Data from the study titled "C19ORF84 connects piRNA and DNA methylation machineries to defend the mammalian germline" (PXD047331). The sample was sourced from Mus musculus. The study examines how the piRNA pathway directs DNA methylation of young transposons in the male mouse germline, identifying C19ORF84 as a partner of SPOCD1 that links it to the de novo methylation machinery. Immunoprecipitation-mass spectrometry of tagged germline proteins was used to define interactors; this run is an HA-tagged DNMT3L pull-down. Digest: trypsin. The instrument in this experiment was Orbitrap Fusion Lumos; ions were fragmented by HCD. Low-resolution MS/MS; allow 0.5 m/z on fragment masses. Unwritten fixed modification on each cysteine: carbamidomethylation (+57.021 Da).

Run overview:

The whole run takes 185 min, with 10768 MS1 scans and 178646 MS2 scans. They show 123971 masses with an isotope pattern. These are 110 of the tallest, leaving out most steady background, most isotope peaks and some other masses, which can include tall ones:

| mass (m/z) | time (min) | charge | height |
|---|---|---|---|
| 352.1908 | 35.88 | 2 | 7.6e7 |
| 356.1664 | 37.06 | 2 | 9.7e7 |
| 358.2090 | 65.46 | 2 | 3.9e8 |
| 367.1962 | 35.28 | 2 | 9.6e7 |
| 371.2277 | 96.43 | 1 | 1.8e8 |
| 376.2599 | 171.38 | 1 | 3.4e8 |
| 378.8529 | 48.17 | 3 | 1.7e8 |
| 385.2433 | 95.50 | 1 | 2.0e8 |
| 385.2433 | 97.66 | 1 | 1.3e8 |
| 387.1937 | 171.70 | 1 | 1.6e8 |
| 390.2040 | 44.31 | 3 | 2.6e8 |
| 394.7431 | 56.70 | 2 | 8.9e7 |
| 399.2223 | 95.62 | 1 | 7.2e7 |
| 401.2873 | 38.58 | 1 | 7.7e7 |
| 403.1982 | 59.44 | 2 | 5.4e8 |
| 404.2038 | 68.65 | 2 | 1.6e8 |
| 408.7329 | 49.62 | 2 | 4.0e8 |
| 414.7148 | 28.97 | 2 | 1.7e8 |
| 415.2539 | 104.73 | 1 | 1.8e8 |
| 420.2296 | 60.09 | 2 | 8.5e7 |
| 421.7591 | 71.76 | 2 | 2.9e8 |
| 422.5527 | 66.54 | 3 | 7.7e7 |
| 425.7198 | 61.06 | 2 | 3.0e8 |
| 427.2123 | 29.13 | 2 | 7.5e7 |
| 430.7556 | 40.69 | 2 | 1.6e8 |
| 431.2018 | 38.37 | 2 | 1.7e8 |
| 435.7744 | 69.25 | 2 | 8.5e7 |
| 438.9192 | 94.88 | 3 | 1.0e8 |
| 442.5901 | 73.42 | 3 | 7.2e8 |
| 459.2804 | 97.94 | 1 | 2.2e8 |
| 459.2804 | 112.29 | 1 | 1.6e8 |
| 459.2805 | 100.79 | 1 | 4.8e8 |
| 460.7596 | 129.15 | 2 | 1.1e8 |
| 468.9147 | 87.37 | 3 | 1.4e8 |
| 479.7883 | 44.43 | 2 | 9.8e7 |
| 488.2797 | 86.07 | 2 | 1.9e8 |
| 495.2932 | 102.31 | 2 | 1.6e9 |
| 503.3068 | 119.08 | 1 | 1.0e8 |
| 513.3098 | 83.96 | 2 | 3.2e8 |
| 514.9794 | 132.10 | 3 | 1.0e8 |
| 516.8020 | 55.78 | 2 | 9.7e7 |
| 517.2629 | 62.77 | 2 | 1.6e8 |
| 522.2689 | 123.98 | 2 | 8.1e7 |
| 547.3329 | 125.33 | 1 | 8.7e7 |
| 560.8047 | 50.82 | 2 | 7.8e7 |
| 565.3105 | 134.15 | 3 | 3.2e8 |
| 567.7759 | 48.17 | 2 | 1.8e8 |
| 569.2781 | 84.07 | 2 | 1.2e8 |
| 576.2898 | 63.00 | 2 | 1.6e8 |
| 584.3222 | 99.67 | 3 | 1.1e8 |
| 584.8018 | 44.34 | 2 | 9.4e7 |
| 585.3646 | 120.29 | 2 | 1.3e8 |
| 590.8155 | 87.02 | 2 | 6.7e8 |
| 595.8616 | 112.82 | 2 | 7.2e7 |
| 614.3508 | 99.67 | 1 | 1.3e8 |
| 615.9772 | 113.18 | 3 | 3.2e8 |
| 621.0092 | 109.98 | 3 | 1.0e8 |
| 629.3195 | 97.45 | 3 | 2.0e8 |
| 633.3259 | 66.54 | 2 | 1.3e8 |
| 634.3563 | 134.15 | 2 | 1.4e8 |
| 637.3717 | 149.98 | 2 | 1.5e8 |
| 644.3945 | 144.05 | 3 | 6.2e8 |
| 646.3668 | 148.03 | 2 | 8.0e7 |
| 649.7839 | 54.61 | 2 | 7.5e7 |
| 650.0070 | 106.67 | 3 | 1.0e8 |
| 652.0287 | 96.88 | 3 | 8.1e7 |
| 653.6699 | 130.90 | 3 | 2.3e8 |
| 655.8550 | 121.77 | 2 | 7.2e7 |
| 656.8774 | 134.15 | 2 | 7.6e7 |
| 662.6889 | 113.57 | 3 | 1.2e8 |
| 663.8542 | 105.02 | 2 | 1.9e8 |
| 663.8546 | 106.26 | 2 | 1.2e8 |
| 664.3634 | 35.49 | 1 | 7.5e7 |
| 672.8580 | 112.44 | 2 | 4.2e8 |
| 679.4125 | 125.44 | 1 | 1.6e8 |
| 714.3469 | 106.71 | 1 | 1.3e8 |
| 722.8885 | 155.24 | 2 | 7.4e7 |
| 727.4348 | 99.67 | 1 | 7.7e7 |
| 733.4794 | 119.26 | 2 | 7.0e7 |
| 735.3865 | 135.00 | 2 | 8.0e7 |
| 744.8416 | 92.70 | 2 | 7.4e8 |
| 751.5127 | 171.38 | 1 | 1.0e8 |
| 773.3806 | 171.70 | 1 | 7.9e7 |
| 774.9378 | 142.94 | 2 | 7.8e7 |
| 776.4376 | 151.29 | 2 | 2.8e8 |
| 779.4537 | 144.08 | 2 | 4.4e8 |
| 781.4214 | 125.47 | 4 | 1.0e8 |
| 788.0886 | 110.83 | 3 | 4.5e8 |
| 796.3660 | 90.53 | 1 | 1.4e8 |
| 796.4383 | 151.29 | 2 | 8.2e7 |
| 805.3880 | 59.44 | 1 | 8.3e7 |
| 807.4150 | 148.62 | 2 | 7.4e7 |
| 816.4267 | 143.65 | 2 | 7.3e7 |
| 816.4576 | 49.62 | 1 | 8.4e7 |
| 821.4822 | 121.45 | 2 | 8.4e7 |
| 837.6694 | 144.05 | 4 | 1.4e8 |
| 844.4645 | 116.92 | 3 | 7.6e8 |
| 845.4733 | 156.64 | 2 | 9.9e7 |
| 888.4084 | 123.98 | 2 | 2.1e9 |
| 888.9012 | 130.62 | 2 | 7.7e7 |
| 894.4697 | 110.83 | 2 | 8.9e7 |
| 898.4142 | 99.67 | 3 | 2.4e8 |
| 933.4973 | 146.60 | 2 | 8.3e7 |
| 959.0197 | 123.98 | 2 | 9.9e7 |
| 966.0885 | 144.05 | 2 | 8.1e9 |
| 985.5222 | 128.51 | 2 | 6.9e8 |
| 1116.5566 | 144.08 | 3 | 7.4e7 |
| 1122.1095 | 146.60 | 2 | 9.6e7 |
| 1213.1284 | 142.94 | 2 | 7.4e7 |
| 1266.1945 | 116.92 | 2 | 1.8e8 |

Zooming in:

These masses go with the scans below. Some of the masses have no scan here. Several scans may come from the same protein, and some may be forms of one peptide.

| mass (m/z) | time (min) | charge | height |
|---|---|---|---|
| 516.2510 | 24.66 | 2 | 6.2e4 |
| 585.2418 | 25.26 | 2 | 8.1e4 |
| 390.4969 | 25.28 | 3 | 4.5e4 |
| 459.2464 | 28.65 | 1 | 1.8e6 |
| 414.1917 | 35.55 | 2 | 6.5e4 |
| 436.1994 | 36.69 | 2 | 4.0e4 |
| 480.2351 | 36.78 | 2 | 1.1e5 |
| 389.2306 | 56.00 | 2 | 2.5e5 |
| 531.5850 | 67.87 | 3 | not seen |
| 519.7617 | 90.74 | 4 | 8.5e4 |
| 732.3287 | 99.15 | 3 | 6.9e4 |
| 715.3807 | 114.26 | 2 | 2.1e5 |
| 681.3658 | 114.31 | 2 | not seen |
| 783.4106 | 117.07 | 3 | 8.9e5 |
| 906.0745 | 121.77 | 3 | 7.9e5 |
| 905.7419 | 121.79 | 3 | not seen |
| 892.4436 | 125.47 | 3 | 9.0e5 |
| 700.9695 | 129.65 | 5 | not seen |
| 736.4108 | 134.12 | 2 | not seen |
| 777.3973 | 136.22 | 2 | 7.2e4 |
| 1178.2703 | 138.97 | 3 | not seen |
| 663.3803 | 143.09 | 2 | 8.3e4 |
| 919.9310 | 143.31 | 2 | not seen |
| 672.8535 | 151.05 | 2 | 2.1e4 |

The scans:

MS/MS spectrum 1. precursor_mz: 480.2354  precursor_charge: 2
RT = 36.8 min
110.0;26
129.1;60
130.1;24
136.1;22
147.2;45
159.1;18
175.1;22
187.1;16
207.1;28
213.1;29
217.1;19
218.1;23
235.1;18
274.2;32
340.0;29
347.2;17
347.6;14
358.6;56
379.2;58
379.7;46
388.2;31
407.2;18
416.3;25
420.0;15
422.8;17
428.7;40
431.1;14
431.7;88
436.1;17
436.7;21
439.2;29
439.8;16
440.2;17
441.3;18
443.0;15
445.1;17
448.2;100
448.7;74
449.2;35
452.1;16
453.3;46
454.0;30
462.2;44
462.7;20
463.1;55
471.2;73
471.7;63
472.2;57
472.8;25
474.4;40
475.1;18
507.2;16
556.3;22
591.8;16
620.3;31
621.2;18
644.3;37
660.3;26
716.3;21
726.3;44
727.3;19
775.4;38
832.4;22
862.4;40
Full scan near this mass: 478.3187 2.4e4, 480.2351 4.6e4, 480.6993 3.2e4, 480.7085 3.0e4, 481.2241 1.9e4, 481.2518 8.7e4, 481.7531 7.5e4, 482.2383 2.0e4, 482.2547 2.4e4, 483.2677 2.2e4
Hits:
1) SDHLM[Oxidation]AAAK (99%)
From: Spindle and centriole-associated protein 1 (Spice1, Q8C804)
Peaks accounted for: 110.0 Imm-H, 129.1 y1-H2O, 147.2 y1, 175.1 a2, 218.1 y2, 340.0 b3, 379.2 y7++, 436.7 y8++, 453.3 b4, 471.2 precursor-H2O++, 507.2 y5, 620.3 y6

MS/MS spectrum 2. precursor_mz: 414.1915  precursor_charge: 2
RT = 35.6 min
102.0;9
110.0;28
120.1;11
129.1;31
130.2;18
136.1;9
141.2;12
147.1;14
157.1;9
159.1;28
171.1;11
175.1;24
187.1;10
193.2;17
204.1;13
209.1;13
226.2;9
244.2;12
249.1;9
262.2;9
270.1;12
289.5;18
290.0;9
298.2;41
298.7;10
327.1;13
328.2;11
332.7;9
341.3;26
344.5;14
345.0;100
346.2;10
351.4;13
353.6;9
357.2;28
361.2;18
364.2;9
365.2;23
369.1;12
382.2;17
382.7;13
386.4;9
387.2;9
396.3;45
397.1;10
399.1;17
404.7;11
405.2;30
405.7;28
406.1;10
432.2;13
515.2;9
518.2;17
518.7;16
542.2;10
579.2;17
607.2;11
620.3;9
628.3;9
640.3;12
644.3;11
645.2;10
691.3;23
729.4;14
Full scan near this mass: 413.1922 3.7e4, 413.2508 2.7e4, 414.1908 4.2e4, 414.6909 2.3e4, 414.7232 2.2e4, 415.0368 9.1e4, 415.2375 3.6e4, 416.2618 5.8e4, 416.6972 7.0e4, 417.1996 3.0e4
Hits:
1) TM[Oxidation]M[Oxidation]AVSR (99%)
From: Nuclear nucleic acid-binding protein C1D (C1d, O35473)
Peaks accounted for: 157.1 y1-H2O, 175.1 y1, 249.1 b2, 262.2 y2, 361.2 y3, 396.3 b3, 397.1 b3 iso1, 405.2 precursor-H2O++, 432.2 y4, 579.2 y5

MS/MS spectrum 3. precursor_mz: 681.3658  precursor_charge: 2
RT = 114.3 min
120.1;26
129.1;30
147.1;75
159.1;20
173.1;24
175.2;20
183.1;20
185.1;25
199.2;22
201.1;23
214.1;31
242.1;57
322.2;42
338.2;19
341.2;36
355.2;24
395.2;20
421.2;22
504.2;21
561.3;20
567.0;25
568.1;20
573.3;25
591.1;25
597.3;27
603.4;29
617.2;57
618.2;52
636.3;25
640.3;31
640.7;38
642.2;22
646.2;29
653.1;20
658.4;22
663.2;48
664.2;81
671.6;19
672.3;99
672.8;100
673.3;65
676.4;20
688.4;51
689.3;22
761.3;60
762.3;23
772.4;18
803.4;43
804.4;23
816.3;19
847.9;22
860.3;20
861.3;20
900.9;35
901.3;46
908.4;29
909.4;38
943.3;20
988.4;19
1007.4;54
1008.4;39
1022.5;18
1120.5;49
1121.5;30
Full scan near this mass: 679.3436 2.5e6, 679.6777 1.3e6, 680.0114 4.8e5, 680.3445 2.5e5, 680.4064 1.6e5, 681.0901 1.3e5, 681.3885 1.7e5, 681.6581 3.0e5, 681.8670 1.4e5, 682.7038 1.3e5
Hits:
1) QLIGM[Oxidation]DPVAVFR (99%)
From: Unconventional myosin-IXb (Myo9b, Q9QY06)
Peaks accounted for: 120.1 Imm-F, 175.2 y1, 214.1 a2, 242.1 b2, 322.2 y2, 338.2 b3-NH3, 355.2 b3, 395.2 b4-NH3, 421.2 y3, 504.2 y9++, 573.3 y5-H2O, 617.2 y11++, 646.2 a6, 672.8 precursor-H2O++, 688.4 y6, 689.3 y6 iso1, 803.4 y7, 804.4 y7 iso1, 1007.4 y9, 1008.4 y9 iso1, 1022.5 b10-H2O, 1120.5 y10, 1121.5 y10 iso1

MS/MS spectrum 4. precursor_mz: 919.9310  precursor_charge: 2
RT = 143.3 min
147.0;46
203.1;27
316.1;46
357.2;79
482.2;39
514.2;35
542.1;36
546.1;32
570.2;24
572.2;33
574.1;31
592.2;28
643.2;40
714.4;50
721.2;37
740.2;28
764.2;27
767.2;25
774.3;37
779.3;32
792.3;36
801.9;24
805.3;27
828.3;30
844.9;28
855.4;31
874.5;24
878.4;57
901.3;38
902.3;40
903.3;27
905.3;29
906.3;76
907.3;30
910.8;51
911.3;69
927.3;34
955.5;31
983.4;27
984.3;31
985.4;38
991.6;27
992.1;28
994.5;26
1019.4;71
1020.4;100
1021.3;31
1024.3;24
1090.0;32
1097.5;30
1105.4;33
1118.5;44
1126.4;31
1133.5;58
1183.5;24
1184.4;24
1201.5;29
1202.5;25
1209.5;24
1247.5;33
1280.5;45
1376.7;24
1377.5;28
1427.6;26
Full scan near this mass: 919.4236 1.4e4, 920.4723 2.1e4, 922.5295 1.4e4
Hits:
1) SDIFEEVLNYM[Oxidation]YTAK (99%)
From: Zinc finger and BTB domain-containing protein 14 (Zbtb14, Q08376)
Peaks accounted for: 147.0 y1, 203.1 b2, 316.1 b3, 482.2 y4, 574.1 b5-H2O, 592.2 b5, 721.2 b6, 792.3 y6, 905.3 a8, 906.3 y7, 907.3 y7 iso1, 910.8 precursor-H2O++, 1019.4 y8, 1118.5 y9, 1247.5 y10, 1376.7 y11

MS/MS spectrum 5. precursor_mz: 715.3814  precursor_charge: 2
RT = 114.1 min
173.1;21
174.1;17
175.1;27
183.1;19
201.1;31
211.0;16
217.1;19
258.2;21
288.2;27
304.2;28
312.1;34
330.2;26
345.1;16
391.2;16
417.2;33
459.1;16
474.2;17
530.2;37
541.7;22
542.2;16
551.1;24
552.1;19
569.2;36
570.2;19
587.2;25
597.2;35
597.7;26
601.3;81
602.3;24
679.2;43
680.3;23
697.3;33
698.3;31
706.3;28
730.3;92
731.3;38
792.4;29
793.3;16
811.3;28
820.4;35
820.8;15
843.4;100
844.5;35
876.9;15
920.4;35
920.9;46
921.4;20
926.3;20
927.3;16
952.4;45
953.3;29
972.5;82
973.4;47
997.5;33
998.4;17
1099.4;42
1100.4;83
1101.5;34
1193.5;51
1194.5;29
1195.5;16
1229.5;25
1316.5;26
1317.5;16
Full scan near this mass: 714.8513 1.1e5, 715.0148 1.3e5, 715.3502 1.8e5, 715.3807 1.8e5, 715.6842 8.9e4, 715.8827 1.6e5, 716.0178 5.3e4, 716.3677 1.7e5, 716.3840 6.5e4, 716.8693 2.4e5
Hits:
1) LSEQELEALELR (99%)
From: RNA-binding protein 5 (Rbm5, Q91YE7)
Peaks accounted for: 173.1 a2, 175.1 y1, 183.1 b2-H2O, 201.1 b2, 288.2 y2, 312.1 b3-H2O, 330.2 b3, 417.2 y3, 530.2 y4, 541.7 y9-H2O++, 569.2 b5-H2O, 587.2 b5, 601.3 y5, 602.3 y5 iso1, 706.3 precursor-H2O++, 730.3 y6, 731.3 y6 iso1, 811.3 b7-H2O, 843.4 y7, 844.5 y7 iso1, 972.5 y8, 973.4 y8 iso1, 1100.4 y9, 1101.5 y9 iso1, 1229.5 y10, 1316.5 y11, 1317.5 y11 iso1

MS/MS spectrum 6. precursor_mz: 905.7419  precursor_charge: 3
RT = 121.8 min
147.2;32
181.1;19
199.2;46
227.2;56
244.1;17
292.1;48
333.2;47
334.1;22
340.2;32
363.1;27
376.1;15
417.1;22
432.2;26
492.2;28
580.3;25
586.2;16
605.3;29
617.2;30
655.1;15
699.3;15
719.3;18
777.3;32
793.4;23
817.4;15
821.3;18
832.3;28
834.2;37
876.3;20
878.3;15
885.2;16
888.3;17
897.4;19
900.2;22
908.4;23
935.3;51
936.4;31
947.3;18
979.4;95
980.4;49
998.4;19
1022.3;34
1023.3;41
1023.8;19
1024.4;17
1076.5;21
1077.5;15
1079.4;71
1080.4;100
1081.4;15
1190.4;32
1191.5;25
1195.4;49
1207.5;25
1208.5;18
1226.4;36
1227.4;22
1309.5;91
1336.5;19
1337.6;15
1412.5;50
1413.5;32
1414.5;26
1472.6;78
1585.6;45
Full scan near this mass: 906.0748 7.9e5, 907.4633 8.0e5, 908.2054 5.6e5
Hits:
1) YQAEINDLENLGEM[Oxidation]GSGTCGQVWK (99%)
From: Dual specificity mitogen-activated protein kinase kinase 7 (Map2k7, Q8CE90)
Peaks accounted for: 147.2 y1, 292.1 b2, 333.2 y2, 363.1 b3, 432.2 y3, 492.2 b4, 605.3 b5, 617.2 y5, 719.3 b6, 777.3 y6, 834.2 b7, 876.3 y16-NH3++ or y16-H2O++, 878.3 y7, 885.2 y16++, 935.3 y8, 936.4 y8 iso1, 947.3 b8, 1022.3 y9, 1076.5 b9, 1077.5 b9 iso1, 1079.4 y10, 1190.4 b10, 1191.5 b10 iso1, 1226.4 y11, 1227.4 y11 iso1, 1412.5 y13, 1413.5 y13 iso1

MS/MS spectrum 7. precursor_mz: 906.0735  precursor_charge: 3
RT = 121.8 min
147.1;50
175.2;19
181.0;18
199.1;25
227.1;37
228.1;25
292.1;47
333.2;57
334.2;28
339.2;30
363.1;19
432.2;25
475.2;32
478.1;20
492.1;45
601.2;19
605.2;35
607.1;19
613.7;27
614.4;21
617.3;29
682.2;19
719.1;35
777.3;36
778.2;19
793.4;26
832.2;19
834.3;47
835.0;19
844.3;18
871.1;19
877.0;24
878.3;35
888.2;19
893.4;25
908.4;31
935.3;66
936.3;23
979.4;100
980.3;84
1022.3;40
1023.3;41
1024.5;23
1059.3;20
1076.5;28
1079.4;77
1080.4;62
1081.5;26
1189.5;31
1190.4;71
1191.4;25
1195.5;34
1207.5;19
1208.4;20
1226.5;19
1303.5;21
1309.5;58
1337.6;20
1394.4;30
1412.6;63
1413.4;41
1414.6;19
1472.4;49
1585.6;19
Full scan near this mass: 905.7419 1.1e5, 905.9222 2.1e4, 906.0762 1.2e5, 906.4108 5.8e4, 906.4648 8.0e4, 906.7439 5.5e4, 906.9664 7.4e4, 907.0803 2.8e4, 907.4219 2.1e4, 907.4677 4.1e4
Hits:
1) YQAEINDLENLGEM[Oxidation]GSGTCGQVWK as its M+1 isotope (99%)
From: Dual specificity mitogen-activated protein kinase kinase 7 (Map2k7, Q8CE90)
Peaks accounted for: 147.1 y1, 292.1 b2, 333.2 y2, 363.1 b3, 432.2 y3, 492.1 b4, 605.2 b5, 613.7 y11++, 617.3 y5, 719.1 b6, 777.3 y6, 778.2 y6 iso1, 834.3 b7, 878.3 y7, 935.3 y8, 936.3 y8 iso1, 1022.3 y9, 1059.3 b9-NH3, 1076.5 b9, 1079.4 y10, 1080.4 y10 iso1, 1190.4 b10, 1191.4 b10 iso1, 1208.4 y11-H2O, 1226.5 y11, 1303.5 b11, 1412.6 y13, 1413.4 y13 iso1

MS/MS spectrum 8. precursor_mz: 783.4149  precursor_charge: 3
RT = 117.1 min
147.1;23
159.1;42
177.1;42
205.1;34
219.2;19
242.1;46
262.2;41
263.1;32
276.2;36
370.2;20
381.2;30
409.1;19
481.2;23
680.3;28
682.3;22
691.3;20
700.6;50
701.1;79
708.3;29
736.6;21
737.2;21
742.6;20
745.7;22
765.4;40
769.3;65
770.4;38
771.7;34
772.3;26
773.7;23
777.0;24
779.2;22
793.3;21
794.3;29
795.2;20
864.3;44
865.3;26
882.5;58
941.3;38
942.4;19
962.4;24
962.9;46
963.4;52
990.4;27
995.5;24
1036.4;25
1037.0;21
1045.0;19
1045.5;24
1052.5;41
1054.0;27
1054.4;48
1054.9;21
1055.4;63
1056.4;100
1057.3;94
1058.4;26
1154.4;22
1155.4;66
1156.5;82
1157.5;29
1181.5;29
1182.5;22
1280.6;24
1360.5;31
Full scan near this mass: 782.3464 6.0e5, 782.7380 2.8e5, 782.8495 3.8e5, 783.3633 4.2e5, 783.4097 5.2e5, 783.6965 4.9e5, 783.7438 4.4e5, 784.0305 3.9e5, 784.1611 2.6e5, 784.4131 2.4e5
Hits:
1) LQQYM[Oxidation]VTTDEQLISLTHAIK (99%)
From: Spindle and centriole-associated protein 1 (Spice1, Q8C804)
Peaks accounted for: 147.1 y1, 242.1 b2, 370.2 b3, 680.3 b5, 682.3 y6, 745.7 y19+++, 769.3 y7, 770.4 y7 iso1, 779.2 b6, 882.5 y8, 941.3 b16++, 963.4 b8-H2O, 990.4 y17++, 995.5 y9, 1036.4 b18-NH3++ or b18-H2O++, 1045.0 b18++ or y18-H2O++, 1054.4 y18++

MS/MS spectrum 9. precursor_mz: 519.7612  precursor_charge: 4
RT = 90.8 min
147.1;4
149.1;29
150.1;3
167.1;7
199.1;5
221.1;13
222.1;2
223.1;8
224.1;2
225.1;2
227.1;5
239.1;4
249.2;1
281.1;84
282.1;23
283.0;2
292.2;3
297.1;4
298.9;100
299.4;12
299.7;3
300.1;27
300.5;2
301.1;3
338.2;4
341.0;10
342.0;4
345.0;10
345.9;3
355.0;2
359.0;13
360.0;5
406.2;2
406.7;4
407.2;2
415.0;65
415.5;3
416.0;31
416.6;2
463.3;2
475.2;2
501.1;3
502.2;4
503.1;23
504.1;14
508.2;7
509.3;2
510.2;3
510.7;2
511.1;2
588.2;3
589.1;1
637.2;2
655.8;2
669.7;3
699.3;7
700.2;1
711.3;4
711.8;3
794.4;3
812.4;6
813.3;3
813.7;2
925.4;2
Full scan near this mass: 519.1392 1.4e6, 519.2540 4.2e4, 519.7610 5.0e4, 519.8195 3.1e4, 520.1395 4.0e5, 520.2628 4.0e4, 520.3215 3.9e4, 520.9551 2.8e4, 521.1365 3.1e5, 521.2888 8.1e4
Hits:
1) LLEHVEM[Oxidation]HGLYTEGLYR (90%)
From: Unconventional myosin-IXb (Myo9b, Q9QY06)
Peaks accounted for: 199.1 a2, 227.1 b2, 503.1 b8++, 508.2 y4, 509.3 y4 iso1

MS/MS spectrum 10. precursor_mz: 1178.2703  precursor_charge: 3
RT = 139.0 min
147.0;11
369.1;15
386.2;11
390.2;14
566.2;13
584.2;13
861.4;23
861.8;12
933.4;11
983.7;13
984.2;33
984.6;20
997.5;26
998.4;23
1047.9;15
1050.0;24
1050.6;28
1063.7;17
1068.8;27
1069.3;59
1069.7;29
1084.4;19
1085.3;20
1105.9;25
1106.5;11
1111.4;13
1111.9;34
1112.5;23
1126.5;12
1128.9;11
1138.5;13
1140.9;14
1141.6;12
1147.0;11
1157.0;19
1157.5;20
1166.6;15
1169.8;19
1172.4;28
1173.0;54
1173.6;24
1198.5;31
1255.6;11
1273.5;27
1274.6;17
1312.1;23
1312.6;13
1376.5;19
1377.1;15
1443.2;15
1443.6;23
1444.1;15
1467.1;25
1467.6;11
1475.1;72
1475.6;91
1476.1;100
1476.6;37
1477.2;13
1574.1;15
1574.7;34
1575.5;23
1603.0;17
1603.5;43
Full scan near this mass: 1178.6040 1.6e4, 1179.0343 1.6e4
Hits:
1) LSQGPTPTENLNLANNFPTHIFEPAVM[Oxidation]LTPPR (90%)
From: Spindle and centriole-associated protein 1 (Spice1, Q8C804)
Peaks accounted for: 369.1 y3 or b4-NH3, 386.2 b4, 566.2 b6-H2O or y5-NH3, 584.2 b6, 861.4 y15++, 984.2 y26+++, 997.5 y9, 1050.0 y28+++, 1069.3 y29+++, 1084.4 y19++, 1111.9 y30+++, 1126.5 y10, 1138.5 b11, 1141.6 y20++, 1172.4 precursor-H2O+++, 1198.5 y21++, 1255.6 y11-H2O, 1273.5 y11, 1274.6 y11 iso1, 1312.1 y23++, 1376.5 y24++, 1475.1 y26++, 1476.1 b27++, 1574.7 y28++, 1603.0 y29++

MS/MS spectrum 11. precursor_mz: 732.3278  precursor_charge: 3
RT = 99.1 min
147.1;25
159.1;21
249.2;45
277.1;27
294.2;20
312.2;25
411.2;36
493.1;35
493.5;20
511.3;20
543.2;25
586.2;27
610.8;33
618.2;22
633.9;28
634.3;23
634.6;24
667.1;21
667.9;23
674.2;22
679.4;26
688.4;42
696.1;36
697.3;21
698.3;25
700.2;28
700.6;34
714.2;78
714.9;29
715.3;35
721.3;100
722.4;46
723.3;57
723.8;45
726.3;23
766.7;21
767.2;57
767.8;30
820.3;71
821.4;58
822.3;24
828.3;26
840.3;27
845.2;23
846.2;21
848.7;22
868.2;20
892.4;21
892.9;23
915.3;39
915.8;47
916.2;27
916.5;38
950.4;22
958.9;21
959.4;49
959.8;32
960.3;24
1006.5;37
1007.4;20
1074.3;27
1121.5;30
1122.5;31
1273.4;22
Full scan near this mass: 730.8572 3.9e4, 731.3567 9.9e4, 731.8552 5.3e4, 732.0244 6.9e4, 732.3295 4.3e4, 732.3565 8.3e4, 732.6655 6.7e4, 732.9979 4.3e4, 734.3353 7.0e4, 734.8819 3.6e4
Hits:
1) CEHDGVM[Oxidation]TGAN[Deamidated]GEVSFINIK (60%)
2) other (40%)
From: Eukaryotic translation initiation factor 3 subunit D (Eif3d, O70194), if the peptide is right
Peaks accounted for: 147.1 y1, 586.2 b11-H2O++, 634.3 y5, 679.4 b13-H2O++ or y19+++, 688.4 b13++, 698.3 b6, 721.3 y6, 722.4 y6 iso1, 726.3 precursor-H2O+++, 820.3 y7, 845.2 b7, 959.4 b18-H2O++, 1006.5 y9, 1007.4 y9 iso1, 1074.3 b10, 1121.5 y10

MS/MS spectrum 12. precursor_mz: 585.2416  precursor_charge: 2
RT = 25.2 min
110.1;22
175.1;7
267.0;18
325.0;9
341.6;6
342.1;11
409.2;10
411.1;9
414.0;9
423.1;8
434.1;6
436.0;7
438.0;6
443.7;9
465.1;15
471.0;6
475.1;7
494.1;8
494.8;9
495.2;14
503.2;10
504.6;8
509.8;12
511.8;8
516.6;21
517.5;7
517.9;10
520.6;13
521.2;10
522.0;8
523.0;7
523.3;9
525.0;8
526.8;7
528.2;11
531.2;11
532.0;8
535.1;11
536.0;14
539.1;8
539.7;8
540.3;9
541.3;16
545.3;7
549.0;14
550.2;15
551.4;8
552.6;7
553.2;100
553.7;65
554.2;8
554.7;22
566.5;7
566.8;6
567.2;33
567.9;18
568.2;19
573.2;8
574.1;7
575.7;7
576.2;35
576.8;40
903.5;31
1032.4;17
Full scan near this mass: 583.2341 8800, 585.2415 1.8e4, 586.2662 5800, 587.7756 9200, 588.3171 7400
Hits:
1) HENNM[Oxidation]HSER (98%)
From: Zinc finger and BTB domain-containing protein 14 (Zbtb14, Q08376)
Peaks accounted for: 175.1 y1, 267.0 b2, 495.2 b4, 516.6 y8++, 528.2 y4, 576.2 precursor-H2O++, 903.5 y7, 1032.4 y8

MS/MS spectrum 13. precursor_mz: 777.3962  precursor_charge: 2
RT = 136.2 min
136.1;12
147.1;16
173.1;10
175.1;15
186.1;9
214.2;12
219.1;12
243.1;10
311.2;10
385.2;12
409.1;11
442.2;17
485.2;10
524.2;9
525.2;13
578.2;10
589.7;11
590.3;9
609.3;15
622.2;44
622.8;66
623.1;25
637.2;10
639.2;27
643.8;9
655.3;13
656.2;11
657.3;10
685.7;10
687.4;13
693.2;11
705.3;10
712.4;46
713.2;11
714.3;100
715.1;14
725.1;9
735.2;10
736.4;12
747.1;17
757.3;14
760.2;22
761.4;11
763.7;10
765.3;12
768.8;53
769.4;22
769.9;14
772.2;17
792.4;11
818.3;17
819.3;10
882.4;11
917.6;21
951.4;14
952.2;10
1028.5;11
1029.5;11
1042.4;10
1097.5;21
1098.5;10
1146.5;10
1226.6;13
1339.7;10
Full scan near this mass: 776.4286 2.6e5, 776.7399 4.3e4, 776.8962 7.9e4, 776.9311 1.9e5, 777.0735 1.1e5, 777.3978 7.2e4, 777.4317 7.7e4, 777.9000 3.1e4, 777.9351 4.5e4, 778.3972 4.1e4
Hits: no reliable match

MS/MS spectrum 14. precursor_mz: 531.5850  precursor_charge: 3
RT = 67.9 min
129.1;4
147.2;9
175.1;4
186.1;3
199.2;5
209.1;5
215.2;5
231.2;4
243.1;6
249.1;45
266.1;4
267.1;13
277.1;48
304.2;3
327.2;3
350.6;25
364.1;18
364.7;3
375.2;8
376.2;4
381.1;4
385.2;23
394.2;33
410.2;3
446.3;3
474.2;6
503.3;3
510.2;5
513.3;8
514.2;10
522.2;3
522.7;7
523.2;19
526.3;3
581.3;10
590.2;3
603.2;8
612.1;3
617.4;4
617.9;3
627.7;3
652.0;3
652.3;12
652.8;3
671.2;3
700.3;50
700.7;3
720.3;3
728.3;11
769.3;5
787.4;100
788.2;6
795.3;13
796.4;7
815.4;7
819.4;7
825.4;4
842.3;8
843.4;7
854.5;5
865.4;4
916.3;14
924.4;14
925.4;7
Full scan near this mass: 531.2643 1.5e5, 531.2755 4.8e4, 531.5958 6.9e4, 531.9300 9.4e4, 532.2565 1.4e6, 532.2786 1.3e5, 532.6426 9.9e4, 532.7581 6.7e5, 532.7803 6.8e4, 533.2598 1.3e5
Hits:
1) M[Oxidation]TVIIPGMNSDNER (90%)
From: Tubby-related protein 1 (Tulp1, Q9Z273)
Peaks accounted for: 175.1 y1, 249.1 b2, 267.1 y4++, 304.2 y2, 510.2 y9++, 671.2 b6, 728.3 b7, 865.4 y7

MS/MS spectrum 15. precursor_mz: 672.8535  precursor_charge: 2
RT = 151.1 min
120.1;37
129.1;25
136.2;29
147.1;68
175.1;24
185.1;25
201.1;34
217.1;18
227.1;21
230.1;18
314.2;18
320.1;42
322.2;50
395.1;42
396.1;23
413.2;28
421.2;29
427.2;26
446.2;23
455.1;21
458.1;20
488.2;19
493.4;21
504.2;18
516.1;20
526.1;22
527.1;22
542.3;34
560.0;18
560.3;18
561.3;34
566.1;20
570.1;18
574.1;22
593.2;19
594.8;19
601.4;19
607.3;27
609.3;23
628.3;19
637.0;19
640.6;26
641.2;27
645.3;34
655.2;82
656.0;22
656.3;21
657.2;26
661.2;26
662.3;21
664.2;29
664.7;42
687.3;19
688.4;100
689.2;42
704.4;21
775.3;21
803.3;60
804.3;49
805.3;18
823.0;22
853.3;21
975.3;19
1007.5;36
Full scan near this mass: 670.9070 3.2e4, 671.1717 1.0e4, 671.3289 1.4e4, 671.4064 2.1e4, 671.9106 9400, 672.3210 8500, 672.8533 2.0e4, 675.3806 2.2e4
Compared with scan 3, the neutral mass is about 17.02 Da lighter. The peaks in common include scan 3's y1, y2, y3, y6, y7 and y9.
Hits:
1) [Gln->pyro-Glu]-QLIGM[Oxidation]DPVAVFR (99%)
From: Unconventional myosin-IXb (Myo9b, Q9QY06)
Peaks accounted for: 120.1 Imm-F, 175.1 y1, 320.1 b3-H2O, 322.2 y2, 395.1 b4, 421.2 y3, 542.3 b5, 561.3 y10++, 657.2 b6, 688.4 y6, 689.2 y6 iso1, 803.3 y7, 853.3 b8, 1007.5 y9

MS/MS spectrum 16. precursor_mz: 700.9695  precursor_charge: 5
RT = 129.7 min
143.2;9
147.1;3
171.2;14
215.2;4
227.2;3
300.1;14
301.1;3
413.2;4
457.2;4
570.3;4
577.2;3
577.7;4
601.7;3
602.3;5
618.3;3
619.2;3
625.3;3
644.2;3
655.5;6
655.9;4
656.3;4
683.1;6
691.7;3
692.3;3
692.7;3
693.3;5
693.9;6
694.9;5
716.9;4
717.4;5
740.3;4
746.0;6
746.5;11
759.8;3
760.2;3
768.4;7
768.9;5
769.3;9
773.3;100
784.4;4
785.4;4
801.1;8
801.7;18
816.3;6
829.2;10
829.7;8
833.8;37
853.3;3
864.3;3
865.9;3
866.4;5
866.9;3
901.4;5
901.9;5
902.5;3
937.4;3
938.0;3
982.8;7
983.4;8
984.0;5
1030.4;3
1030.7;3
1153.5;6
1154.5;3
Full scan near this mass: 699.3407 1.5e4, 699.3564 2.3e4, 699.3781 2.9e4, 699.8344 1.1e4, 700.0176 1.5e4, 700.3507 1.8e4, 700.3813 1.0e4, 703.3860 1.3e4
Hits:
1) AVELPEKQEQLSAIYAVLDHLPEANHTSLER (90%)
From: Unconventional myosin-IXb (Myo9b, Q9QY06)
Peaks accounted for: 143.2 a2, 171.2 b2, 300.1 b3, 413.2 b4, 746.5 y20+++, 769.3 b14++, 983.4 y17++ or b18-H2O++, 1153.5 y10, 1154.5 y10 iso1

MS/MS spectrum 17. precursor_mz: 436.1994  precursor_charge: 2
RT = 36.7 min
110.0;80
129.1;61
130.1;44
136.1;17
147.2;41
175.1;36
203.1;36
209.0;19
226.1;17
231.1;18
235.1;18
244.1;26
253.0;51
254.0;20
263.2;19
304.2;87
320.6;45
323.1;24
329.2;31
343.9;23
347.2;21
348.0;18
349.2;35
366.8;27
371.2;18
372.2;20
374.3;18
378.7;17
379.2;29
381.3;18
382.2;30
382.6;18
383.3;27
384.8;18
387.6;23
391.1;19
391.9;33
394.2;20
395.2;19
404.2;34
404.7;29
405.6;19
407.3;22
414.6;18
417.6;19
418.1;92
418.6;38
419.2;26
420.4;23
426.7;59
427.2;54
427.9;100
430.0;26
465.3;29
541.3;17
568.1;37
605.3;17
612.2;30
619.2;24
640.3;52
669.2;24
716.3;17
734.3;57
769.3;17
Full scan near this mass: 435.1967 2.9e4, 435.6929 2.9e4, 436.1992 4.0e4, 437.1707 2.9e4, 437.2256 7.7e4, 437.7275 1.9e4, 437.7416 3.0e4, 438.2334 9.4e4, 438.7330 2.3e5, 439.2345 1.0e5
Hits:
1) HDISDER (90%)
From: RNA-binding protein 5 (Rbm5, Q91YE7)
Peaks accounted for: 175.1 y1, 235.1 b2-H2O, 253.0 b2, 304.2 y2, 419.2 y3, 427.2 precursor-H2O++, 568.1 b5, 619.2 y5, 716.3 y6-H2O, 734.3 y6

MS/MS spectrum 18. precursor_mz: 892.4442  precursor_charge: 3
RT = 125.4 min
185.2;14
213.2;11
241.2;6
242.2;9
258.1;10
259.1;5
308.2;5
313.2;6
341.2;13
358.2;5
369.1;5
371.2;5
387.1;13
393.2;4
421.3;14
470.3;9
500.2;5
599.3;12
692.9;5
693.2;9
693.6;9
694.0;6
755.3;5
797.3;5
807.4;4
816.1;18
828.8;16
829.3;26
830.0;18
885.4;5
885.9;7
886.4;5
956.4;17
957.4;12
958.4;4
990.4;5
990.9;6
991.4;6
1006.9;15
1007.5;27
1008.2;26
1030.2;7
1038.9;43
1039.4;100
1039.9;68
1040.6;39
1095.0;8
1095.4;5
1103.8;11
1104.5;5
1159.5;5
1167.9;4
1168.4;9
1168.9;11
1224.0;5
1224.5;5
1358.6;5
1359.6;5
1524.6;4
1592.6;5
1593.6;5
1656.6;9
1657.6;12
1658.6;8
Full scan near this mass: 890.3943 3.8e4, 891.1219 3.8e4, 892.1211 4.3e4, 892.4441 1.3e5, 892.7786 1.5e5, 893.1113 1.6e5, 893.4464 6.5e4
Hits:
1) VLQEEPPLLPGHM[Oxidation]GFSGDFQSFVK (90%)
From: Dual specificity mitogen-activated protein kinase kinase 7 (Map2k7, Q8CE90)
Peaks accounted for: 185.2 a2, 213.2 b2, 313.2 a3, 341.2 b3, 393.2 y3, 470.3 b4, 599.3 b5, 693.2 y19+++, 755.3 y6, 829.3 y15++, 885.4 y16++, 990.4 y18++, 1030.2 y19-H2O++, 1039.4 y19++, 1095.0 y20-NH3++ or y20-H2O++, 1103.8 y20++, 1168.4 y21++, 1656.6 y15

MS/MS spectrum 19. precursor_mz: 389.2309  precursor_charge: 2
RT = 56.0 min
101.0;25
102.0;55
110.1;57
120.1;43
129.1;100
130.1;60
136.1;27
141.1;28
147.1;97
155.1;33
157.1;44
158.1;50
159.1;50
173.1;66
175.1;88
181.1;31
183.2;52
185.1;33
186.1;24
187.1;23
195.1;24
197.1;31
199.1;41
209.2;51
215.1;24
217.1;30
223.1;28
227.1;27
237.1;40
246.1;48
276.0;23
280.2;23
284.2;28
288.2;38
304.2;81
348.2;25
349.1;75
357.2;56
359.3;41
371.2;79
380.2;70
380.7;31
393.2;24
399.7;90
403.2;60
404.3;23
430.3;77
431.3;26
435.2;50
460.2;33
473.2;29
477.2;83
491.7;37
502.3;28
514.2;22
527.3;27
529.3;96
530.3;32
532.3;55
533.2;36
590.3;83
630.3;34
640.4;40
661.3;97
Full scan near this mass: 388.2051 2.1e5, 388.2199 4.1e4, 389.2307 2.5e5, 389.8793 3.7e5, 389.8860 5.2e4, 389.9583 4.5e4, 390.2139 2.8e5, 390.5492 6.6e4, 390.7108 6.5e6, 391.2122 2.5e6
Hits:
1) M[Oxidation]TVAIVK (99%)
From: Dual specificity mitogen-activated protein kinase kinase 7 (Map2k7, Q8CE90)
Peaks accounted for: 120.1 a1, 129.1 y1-H2O, 147.1 y1, 246.1 y2, 348.2 b3, 359.3 y3, 380.2 precursor-H2O++, 430.3 y4, 431.3 y4 iso1, 514.2 b5-H2O, 529.3 y5, 530.3 y5 iso1, 532.3 b5, 630.3 y6

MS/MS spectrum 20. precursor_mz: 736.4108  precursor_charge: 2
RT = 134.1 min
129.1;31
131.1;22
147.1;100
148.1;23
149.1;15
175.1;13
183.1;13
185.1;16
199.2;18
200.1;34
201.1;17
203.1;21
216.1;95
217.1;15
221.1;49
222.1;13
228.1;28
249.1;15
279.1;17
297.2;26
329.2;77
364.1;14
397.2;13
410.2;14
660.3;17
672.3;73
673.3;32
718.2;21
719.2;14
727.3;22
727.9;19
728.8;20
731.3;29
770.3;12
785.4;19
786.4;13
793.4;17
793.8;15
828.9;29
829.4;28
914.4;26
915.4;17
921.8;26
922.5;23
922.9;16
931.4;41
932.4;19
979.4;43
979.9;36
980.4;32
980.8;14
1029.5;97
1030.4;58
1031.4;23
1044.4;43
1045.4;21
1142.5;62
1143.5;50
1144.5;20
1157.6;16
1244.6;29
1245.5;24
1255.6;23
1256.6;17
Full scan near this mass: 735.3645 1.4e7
Hits:
1) NLSILSLAENEIR (90%)
2) TNLLDELPESVLK as its M+1 isotope (5%)
From: Centrosomal protein of 97 kDa (Cep97, Q9CZ62)
Fragments explained for the leading candidate: 175.1 y1, 200.1 a2, 228.1 b2, 297.2 b3-H2O, 410.2 b4-H2O, 660.3 y5, 727.3 precursor-H2O++, 731.3 y6, 914.4 y8-NH3, 915.4 y8-NH3 iso1, 931.4 y8, 932.4 y8 iso1, 1044.4 y9, 1045.4 y9 iso1, 1157.6 y10, 1244.6 y11, 1245.5 y11 iso1

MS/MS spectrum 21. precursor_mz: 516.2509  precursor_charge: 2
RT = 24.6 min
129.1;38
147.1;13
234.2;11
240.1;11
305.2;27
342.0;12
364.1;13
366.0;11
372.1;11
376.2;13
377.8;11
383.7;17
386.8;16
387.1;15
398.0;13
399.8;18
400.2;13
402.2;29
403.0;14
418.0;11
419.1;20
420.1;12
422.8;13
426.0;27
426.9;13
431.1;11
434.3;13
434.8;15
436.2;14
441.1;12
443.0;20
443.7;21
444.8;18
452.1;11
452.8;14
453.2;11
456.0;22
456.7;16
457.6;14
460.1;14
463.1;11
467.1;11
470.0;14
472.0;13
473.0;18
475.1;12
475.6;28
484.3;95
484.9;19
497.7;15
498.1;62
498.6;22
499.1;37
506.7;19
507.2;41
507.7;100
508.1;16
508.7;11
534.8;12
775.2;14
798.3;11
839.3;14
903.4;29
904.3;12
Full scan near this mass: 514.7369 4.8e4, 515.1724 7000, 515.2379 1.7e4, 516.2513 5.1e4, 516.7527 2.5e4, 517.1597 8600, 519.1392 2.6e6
Hits:
1) KQDM[Oxidation]HAASK (99%)
From: Spindle and centriole-associated protein 1 (Spice1, Q8C804)
Peaks accounted for: 129.1 y1-H2O, 147.1 y1, 234.2 y2, 240.1 b2-NH3, 305.2 y3, 372.1 b3, 376.2 y4, 507.7 precursor-H2O++, 775.2 y7, 798.3 b7, 903.4 y8, 904.3 y8 iso1

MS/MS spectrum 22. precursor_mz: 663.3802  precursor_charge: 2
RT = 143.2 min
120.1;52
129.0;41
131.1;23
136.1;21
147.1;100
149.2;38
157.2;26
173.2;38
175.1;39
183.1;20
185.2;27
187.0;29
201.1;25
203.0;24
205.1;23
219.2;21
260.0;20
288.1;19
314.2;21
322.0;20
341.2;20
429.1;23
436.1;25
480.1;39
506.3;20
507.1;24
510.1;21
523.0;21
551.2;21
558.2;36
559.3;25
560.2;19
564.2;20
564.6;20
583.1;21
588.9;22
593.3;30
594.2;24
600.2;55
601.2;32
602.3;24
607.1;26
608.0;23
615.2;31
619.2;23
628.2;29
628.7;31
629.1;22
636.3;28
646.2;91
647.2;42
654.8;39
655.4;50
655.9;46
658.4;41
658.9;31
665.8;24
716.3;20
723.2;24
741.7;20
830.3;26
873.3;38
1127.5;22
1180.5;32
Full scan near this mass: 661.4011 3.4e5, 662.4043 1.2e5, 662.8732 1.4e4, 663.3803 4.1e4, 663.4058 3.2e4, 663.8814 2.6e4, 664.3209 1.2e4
Hits: not identified

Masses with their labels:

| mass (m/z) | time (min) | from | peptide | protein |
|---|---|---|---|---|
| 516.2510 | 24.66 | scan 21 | KQDM[Oxidation]HAASK | Spice1 |
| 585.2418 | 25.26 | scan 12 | HENNM[Oxidation]HSER | Zbtb14 |
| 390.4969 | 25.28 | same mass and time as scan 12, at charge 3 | HENNM[Oxidation]HSER | Zbtb14 |
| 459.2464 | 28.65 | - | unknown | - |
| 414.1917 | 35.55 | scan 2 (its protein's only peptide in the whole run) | TM[Oxidation]M[Oxidation]AVSR | C1d (rests on one peptide) |
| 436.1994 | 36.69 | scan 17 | HDISDER | Rbm5 |
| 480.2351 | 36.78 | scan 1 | SDHLM[Oxidation]AAAK | Spice1 |
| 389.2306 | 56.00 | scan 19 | M[Oxidation]TVAIVK | Map2k7 |
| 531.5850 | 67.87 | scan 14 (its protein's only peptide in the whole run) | M[Oxidation]TVIIPGMNSDNER | Tulp1 (rests on one peptide) |
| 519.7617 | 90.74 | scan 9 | LLEHVEM[Oxidation]HGLYTEGLYR | Myo9b |
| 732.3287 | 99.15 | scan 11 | CEHDGVM[Oxidation]TGAN[Deamidated]GEVSFINIK (uncertain) | Eif3d, if the peptide is right |
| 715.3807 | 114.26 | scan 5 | LSEQELEALELR | Rbm5 |
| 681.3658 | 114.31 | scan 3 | QLIGM[Oxidation]DPVAVFR | Myo9b |
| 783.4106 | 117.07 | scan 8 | LQQYM[Oxidation]VTTDEQLISLTHAIK | Spice1 |
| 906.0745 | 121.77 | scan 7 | YQAEINDLENLGEM[Oxidation]GSGTCGQVWK as its M+1 isotope | Map2k7 |
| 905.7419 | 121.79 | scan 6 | YQAEINDLENLGEM[Oxidation]GSGTCGQVWK | Map2k7 |
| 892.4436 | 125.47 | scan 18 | VLQEEPPLLPGHM[Oxidation]GFSGDFQSFVK | Map2k7 |
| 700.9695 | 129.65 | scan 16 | AVELPEKQEQLSAIYAVLDHLPEANHTSLER | Myo9b |
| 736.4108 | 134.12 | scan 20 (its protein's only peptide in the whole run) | NLSILSLAENEIR | Cep97 (rests on one peptide) |
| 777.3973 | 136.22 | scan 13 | unknown | - |
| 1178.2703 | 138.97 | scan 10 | LSQGPTPTENLNLANNFPTHIFEPAVM[Oxidation]LTPPR | Spice1 |
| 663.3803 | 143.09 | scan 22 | unknown | - |
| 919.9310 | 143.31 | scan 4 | SDIFEEVLNYM[Oxidation]YTAK | Zbtb14 |
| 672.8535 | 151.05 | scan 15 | [Gln->pyro-Glu]-QLIGM[Oxidation]DPVAVFR | Myo9b |

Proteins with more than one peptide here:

- Scans 1, 8, 10 and 21: 4 peptides of Spindle and centriole-associated protein 1 (Spice1, Q8C804). These scans cover residues 111-119, 302-310, 434-453 and 513-544 of its 860 residues.
- Scans 3, 9, 15 and 16: 3 peptides of Unconventional myosin-IXb (Myo9b, Q9QY06). These scans cover residues 673-684, 1677-1693 and 1752-1782 of its 2114 residues.
- Scans 4 and 12: 2 peptides of Zinc finger and BTB domain-containing protein 14 (Zbtb14, Q08376). These scans cover residues 83-97 and 407-415 of its 449 residues.
- Scans 5 and 17: 2 peptides of RNA-binding protein 5 (Rbm5, Q91YE7). These scans cover residues 89-95 and 684-695 of its 815 residues.
- Scans 6, 7, 18 and 19: 3 peptides of Dual specificity mitogen-activated protein kinase kinase 7 (Map2k7, Q8CE90). These scans cover residues 129-152, 238-244 and 351-374 of its 535 residues.